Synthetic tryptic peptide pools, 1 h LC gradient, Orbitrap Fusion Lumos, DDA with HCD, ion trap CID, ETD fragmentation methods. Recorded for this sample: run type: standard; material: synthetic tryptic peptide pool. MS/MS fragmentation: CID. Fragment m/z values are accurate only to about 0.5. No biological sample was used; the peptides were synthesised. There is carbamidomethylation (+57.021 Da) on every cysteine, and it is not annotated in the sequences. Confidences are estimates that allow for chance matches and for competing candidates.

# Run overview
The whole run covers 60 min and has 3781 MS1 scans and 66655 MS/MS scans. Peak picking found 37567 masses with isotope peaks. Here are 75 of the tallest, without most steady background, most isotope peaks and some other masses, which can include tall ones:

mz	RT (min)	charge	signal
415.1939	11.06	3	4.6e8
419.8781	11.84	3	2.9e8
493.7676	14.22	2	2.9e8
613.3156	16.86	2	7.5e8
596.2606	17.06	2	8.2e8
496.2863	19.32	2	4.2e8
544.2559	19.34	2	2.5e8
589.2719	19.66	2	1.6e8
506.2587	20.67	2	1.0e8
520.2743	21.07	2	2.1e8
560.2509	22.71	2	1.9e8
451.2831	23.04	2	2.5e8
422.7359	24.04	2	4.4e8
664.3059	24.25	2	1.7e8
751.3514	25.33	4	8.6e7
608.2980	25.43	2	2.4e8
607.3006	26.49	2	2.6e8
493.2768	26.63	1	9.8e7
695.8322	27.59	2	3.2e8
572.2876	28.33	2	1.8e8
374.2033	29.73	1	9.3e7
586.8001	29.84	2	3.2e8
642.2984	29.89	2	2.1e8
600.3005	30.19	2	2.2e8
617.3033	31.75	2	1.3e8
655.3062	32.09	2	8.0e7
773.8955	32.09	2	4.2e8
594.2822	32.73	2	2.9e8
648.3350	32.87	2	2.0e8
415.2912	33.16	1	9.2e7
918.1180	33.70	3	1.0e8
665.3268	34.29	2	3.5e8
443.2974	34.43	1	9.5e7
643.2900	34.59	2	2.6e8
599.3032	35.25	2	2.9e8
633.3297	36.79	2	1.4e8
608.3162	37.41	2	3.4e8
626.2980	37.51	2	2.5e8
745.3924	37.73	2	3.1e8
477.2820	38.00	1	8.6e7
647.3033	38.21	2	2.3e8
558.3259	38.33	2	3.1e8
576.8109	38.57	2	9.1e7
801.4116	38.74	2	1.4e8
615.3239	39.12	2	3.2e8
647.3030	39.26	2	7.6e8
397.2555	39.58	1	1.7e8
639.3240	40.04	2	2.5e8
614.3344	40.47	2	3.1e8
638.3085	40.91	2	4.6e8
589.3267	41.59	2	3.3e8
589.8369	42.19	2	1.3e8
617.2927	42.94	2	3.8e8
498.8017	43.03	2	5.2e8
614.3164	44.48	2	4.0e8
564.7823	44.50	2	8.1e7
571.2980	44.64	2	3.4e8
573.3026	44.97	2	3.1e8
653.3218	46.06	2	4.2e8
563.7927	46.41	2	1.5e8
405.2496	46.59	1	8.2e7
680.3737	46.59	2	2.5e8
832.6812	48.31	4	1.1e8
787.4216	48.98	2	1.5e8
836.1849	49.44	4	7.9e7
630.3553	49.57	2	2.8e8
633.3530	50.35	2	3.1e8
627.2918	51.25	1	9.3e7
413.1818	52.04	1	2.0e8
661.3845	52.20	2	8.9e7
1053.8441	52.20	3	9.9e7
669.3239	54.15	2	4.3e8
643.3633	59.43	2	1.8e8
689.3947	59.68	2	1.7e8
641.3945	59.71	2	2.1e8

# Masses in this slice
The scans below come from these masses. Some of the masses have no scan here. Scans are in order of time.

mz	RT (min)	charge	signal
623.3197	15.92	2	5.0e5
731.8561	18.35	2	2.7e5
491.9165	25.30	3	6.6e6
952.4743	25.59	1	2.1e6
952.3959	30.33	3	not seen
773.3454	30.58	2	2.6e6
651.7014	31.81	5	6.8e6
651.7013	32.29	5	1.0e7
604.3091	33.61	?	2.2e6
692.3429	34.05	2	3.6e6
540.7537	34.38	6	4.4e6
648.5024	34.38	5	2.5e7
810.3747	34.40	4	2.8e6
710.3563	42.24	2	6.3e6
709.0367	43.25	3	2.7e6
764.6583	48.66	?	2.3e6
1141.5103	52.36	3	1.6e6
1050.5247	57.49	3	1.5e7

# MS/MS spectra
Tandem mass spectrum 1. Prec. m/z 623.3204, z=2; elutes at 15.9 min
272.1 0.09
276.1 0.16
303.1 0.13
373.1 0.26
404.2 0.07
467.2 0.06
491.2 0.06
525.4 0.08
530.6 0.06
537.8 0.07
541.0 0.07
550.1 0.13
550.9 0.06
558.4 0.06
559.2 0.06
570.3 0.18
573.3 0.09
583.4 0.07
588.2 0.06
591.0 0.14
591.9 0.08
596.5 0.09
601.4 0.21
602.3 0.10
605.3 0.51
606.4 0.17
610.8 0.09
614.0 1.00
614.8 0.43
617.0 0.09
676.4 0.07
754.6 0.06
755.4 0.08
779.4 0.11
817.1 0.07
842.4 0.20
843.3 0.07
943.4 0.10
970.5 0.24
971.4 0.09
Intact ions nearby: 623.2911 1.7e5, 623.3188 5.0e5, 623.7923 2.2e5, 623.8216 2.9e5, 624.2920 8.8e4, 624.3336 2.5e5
Ranked matches:
- FQQSQGPAVQR (confident)
Fragment matches: b2 276.1; y2 303.1; b3 404.2; b4 491.2; y5 570.3; prec-H2O++ 614.0; b6 676.4; y7 or b7-H2O 755.4; y8 842.4; y8 iso1 843.3; b9 943.4; y9 970.5; y9 iso1 971.4

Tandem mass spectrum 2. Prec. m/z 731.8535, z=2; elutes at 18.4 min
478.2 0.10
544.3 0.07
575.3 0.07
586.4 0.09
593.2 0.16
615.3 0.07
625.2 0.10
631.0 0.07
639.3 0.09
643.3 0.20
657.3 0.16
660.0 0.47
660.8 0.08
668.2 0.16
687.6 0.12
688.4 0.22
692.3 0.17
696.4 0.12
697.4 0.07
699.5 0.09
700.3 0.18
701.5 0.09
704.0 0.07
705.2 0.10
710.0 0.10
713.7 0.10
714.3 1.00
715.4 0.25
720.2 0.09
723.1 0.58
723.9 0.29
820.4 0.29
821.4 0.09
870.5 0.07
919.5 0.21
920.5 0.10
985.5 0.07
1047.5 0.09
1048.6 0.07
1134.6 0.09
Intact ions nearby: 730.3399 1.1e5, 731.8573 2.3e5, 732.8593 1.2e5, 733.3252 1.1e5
Ranked matches:
- SGPSSQVQVDTTEK (confident)
Fragment matches: y4 478.2; b6 544.3; y5-H2O 575.3; y5 593.2; a7 615.3; b7 643.3; y12++ 660.0; y13++ 688.4; y6 692.3; prec-H2O++ 723.1; y7 820.4; y7 iso1 821.4; b9 870.5; y8 919.5; y8 iso1 920.5; b10 985.5; y9 1047.5; y9 iso1 1048.6; y10 1134.6

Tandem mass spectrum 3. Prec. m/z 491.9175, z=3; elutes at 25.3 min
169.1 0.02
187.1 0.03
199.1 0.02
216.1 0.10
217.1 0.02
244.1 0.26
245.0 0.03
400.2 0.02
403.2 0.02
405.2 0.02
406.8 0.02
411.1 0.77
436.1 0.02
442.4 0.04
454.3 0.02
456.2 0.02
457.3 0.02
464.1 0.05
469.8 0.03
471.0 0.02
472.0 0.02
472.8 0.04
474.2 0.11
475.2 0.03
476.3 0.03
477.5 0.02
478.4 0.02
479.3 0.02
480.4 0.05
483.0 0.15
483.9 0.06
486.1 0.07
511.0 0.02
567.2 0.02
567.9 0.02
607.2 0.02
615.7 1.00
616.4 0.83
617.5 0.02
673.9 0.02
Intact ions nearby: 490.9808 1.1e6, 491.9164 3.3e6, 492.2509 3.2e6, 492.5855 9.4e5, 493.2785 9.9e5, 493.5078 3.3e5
Ranked matches:
- GWPLHPGSNQGAPR (fairly confident)
Fragment matches: a2 216.1; b2 244.1; y12+++ 411.1; y9++ 442.4; b4 454.3; b9++ 474.2; prec-H2O+++ 486.1; y12++ 615.7

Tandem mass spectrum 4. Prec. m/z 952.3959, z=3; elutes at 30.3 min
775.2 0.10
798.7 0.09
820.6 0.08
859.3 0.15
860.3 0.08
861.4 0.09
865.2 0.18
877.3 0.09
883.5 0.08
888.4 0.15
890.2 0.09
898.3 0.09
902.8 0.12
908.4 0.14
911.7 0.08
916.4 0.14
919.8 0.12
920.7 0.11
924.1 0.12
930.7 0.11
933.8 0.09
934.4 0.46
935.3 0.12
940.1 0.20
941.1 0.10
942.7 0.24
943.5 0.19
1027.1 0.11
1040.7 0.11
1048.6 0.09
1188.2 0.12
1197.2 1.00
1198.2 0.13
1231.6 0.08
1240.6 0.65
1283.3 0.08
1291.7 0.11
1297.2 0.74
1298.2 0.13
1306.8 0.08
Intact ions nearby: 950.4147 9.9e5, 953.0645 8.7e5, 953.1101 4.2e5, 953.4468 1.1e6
Ranked matches:
- MMLSPDQAADSDHPSSAHSDPESLGGTD (fairly confident)
Fragment matches: y8 775.2; y18++ 898.3; b18++ 940.1; y21++ 1027.1; y24++ 1197.2; y25++ 1240.6; y26++ 1297.2

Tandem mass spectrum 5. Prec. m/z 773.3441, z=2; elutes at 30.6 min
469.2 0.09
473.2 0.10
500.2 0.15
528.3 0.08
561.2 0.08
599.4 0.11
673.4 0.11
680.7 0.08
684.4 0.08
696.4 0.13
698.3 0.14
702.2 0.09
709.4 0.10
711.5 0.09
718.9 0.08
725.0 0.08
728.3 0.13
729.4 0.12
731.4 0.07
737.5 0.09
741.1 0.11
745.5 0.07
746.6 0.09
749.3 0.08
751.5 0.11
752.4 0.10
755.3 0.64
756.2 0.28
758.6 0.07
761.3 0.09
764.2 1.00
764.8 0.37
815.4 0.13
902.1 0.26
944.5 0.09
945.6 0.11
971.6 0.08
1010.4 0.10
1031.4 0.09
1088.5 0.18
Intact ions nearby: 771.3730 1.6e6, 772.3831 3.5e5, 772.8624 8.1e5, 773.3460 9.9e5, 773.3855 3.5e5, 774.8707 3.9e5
Ranked matches:
- QESLGSESEVGWTH (confident)
Fragment matches: y4 500.2; y5 599.4; y13++ 709.4; y6 728.3; b7 731.4; prec-H2O++ 764.2; y7 815.4; y8 944.5; y9 1031.4; y10 1088.5

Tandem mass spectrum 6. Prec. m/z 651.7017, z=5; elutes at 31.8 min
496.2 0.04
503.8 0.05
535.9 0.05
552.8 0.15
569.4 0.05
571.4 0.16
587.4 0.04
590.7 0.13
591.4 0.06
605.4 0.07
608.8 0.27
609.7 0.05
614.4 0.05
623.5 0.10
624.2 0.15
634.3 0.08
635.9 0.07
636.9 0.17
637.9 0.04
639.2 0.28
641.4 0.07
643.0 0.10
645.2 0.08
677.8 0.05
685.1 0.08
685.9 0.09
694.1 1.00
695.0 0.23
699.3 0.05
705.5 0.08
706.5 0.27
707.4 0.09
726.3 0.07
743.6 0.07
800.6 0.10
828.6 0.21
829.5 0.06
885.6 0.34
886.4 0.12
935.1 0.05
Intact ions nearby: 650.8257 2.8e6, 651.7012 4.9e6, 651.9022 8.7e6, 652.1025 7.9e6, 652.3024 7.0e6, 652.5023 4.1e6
Ranked matches:
- SEHYAAPQLHGYGPM[Oxidation]NVNMAAHHGAGAFFR (leaning)
- SEHYAAPQLHGYGPMNVNM[Oxidation]AAHHGAGAFFR (doubtful)
Fragment matches, taking the likeliest candidate: b15+++ 552.8; y11++ 571.4; b16+++ 590.7; y12++ 636.9; b6-H2O 641.4; y13++ 694.1; b13++ 706.5; y15++ 800.6; b15++ 828.6; b16++ 885.6; b17++ 935.1

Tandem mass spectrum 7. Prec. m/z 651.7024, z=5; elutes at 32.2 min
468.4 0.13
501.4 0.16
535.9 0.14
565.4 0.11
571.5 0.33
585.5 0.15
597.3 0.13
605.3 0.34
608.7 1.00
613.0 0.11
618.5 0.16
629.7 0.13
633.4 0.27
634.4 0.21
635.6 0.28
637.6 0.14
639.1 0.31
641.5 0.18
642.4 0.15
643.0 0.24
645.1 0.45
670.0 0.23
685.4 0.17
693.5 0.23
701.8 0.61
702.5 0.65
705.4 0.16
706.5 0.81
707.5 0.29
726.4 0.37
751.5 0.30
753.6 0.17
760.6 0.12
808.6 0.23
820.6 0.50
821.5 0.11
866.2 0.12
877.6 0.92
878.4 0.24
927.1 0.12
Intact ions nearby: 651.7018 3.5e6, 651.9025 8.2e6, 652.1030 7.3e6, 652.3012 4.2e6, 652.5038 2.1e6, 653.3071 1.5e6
Ranked matches:
- SEHYAAPQLHGYGPMNVNM[Oxidation]AAHHGAGAFFR (fairly confident)
Fragment matches: y10++ 535.9; y11++ 571.5; y5 597.3; y13++ 701.8; b13++ 706.5; y14++ 751.5; y21+++ 753.6; y15++ 808.6; b15++ 820.6; b16++ 877.6; b17++ 927.1

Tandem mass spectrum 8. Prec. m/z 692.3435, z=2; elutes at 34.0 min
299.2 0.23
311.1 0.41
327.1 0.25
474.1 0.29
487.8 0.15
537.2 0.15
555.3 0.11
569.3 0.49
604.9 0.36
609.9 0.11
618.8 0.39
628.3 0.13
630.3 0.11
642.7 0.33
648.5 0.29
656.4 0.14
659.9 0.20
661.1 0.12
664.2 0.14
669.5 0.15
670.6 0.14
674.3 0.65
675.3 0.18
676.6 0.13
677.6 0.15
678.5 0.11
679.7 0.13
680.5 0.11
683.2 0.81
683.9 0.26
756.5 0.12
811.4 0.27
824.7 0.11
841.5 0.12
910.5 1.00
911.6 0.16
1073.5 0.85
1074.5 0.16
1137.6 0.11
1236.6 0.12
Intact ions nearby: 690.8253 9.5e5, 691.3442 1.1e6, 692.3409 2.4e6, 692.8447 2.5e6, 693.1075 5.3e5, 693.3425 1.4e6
Ranked matches:
- VPTERDLVYYE (confident)
Fragment matches: y2 311.1; y3 474.1; b9++ 537.2; a5 or y4-H2O 555.3; b10++ 618.8; y10++ 642.7; prec-H2O++ 683.2; b7 811.4; b8 910.5; b8 iso1 911.6; b9 1073.5; b9 iso1 1074.5; b10 1236.6

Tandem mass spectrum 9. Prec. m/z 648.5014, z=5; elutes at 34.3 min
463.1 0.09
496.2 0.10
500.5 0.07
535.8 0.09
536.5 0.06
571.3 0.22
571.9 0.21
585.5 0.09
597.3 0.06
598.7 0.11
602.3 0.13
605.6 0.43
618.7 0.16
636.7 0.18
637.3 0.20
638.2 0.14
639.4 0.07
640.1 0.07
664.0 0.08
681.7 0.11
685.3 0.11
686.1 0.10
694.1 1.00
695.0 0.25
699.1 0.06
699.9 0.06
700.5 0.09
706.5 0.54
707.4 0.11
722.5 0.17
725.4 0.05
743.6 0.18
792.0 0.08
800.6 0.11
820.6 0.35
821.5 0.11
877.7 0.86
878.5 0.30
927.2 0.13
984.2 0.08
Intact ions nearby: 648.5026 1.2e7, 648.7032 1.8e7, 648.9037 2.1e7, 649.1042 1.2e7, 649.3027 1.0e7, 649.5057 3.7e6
Relative to scan 7, the neutral mass is about 16.01 Da lighter. Recurring here: that scan's b13++, b15++, b16++, b17++, y5 and y10++. Moved by the same mass, divided by the ion's charge: scan 7's y13++ to 694.1, y14++ to 743.6, y15++ to 800.6.
Ranked matches:
- SEHYAAPQLHGYGPMNVNMAAHHGAGAFFR (fairly confident)
Fragment matches: y9++ 500.5; y10++ 535.8; b16+++ 585.5; y5 597.3; y13++ 694.1; b13++ 706.5; y7 725.4; y14++ 743.6; y15++ 800.6; b15++ 820.6; b16++ 877.7; b17++ 927.2; b18++ 984.2

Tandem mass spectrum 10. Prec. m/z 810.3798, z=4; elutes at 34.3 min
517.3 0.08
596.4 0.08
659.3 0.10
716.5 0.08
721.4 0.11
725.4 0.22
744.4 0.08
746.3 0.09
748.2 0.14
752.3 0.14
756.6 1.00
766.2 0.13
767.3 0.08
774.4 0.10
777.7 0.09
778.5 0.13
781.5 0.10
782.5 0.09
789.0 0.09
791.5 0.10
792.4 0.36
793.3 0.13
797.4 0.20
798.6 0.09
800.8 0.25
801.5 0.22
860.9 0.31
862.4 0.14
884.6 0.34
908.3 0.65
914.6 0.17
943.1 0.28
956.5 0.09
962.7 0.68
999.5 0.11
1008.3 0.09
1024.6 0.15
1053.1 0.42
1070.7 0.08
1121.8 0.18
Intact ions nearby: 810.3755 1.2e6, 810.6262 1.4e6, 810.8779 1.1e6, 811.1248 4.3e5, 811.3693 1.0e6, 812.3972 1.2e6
Ranked matches:
- SEHYAAPQLHGYGPMNVNMAAHHGAGAFFR (confident)
Fragment matches: b4 517.3; b11++ 596.4; b6 659.3; y7 725.4; y21+++ 748.2; y15++ 800.8; y24+++ 860.9; y8 862.4; b8 or y25+++ 884.6; y26+++ 908.3; y17++ 914.6; y18++ 943.1; y27+++ 962.7; y9 999.5; y19++ 1024.6; y20++ 1053.1; y10 1070.7; y21++ 1121.8

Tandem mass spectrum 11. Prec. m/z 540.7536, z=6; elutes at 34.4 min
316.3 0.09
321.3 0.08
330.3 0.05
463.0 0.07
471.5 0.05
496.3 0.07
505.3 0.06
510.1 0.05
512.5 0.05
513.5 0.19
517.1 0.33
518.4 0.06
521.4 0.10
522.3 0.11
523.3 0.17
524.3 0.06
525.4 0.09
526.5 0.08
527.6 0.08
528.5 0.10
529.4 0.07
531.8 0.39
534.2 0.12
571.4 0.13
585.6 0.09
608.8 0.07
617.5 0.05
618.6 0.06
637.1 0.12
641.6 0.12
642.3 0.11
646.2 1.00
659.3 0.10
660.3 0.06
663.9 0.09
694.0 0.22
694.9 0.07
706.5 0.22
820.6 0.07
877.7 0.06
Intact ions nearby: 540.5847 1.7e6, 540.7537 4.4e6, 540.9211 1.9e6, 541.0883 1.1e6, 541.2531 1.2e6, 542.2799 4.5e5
Ranked matches:
- SEHYAAPQLHGYGPMNVNMAAHHGAGAFFR as its M+1 isotope (fairly confident)
Fragment matches: b6++ 330.3; b4 517.1; y4-H2O 522.3; y4-NH3 523.3; y4-NH3 iso1 524.3; y15+++ 534.2; y11++ 571.4; b16+++ 585.6; y12++ 637.1; b6 659.3; y13++ 694.0; b13++ 706.5; b15++ 820.6; b16++ 877.7

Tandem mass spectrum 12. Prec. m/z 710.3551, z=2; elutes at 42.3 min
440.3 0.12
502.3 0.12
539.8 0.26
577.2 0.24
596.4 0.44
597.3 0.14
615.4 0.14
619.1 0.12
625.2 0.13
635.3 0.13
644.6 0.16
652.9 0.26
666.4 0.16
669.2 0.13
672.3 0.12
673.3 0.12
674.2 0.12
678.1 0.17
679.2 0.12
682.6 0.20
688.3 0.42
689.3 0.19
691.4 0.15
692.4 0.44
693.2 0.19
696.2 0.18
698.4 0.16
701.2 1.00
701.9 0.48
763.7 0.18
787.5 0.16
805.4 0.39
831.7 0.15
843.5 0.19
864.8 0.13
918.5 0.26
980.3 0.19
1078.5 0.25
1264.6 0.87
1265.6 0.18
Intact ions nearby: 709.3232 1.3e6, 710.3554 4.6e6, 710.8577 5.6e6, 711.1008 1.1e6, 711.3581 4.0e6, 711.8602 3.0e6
Ranked matches:
- DILCLVEHNGIH (confident)
Fragment matches: y4 440.3; b4 502.3; y9++ 539.8; y5 577.2; y10++ 596.4; b5 615.4; y11++ 652.9; prec-H2O++ 701.2; y7 805.4; b7 843.5; y8 918.5; y9 1078.5; b11 1264.6; b11 iso1 1265.6

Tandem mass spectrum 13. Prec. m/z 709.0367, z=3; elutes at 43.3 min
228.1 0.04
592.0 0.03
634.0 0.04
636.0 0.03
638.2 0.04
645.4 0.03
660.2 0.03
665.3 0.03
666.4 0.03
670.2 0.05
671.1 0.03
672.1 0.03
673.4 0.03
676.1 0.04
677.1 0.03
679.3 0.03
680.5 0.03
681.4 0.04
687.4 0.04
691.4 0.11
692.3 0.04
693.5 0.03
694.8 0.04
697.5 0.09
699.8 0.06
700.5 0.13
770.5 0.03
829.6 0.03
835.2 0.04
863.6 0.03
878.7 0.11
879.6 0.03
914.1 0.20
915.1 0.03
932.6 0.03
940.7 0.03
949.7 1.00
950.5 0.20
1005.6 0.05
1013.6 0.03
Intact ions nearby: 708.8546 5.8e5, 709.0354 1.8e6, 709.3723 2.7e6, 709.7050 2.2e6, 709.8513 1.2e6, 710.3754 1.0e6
Ranked matches:
- VQAASEMLLTAVQEHGAKLE (fairly confident)
Fragment matches: b2 228.1; y11++ 592.0; b7-NH3 700.5; y14++ 770.5; y15++ 835.2; y16++ 878.7; y17++ 914.1; y18++ 949.7; y19++ 1013.6

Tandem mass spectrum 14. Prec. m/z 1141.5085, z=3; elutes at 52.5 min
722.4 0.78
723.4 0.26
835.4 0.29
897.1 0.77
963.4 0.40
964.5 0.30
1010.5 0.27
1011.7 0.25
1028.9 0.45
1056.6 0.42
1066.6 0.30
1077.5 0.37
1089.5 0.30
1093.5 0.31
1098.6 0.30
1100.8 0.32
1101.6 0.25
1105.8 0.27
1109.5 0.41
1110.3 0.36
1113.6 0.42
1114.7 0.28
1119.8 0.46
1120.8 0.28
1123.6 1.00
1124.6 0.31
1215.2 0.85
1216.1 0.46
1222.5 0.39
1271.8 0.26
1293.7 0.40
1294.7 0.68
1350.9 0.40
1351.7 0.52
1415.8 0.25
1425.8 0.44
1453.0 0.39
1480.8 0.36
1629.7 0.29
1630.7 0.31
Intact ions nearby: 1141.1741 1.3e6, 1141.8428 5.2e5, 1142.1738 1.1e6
Ranked matches:
- GVCQQFCLPSHTVDPSEWAEEELGFDLDR as its M+1 isotope (leaning)
Fragment matches: y6 722.4; y6 iso1 723.4; y7 835.4; y15++ 897.1; y27+++ 1089.5; y9 1093.5; b19++ 1100.8; y21++ 1215.2; y10 1222.5; y22++ 1271.8; y11 1293.7; b23++ 1350.9; y23++ 1351.7; b12 1415.8; b25++ 1453.0; b14 1629.7; b14 iso1 1630.7

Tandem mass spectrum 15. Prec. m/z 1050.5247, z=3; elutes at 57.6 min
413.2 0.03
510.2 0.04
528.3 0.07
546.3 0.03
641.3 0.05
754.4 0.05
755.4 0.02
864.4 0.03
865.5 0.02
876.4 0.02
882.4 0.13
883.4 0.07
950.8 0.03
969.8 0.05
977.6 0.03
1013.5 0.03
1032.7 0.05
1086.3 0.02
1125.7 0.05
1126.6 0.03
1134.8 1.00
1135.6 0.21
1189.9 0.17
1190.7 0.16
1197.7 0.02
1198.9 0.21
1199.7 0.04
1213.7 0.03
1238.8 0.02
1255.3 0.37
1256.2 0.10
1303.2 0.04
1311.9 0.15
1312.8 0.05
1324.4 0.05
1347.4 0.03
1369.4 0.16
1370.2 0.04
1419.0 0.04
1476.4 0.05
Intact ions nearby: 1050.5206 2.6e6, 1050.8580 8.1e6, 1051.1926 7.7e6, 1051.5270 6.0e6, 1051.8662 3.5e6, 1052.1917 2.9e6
Ranked matches:
- PTDVDILQPSFNFLYWSLHQTTPSSQK (confident)
Fragment matches: b4 413.2; b5-H2O 510.2; y5 546.3; b6 641.3; b7 754.4; b7 iso1 755.4; b8-H2O 864.4; y8 876.4; b8 882.4; b8 iso1 883.4; y9 1013.5; y18++ 1086.3; y19-H2O++ 1125.7; y19++ 1134.8; y20-H2O++ or y20-NH3++ 1189.9; y20++ 1198.9; y21++ 1255.3; y22++ 1311.9; y23++ 1369.4; y24++ 1419.0; y25++ 1476.4

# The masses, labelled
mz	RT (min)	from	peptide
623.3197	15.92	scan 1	FQQSQGPAVQR
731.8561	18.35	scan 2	SGPSSQVQVDTTEK
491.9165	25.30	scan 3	GWPLHPGSNQGAPR
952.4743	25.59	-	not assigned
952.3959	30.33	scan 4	MMLSPDQAADSDHPSSAHSDPESLGGTD
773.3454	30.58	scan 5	QESLGSESEVGWTH
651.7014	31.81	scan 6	SEHYAAPQLHGYGPM[Oxidation]NVNMAAHHGAGAFFR (site uncertain)
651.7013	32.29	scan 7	SEHYAAPQLHGYGPMNVNM[Oxidation]AAHHGAGAFFR
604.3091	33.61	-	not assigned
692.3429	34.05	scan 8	VPTERDLVYYE
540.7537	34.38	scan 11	SEHYAAPQLHGYGPMNVNMAAHHGAGAFFR as its M+1 isotope
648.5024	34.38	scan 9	SEHYAAPQLHGYGPMNVNMAAHHGAGAFFR
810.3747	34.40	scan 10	SEHYAAPQLHGYGPMNVNMAAHHGAGAFFR
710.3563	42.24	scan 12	DILCLVEHNGIH
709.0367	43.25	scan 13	VQAASEMLLTAVQEHGAKLE
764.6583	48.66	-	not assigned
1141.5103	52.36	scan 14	GVCQQFCLPSHTVDPSEWAEEELGFDLDR as its M+1 isotope (uncertain)
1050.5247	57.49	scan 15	PTDVDILQPSFNFLYWSLHQTTPSSQK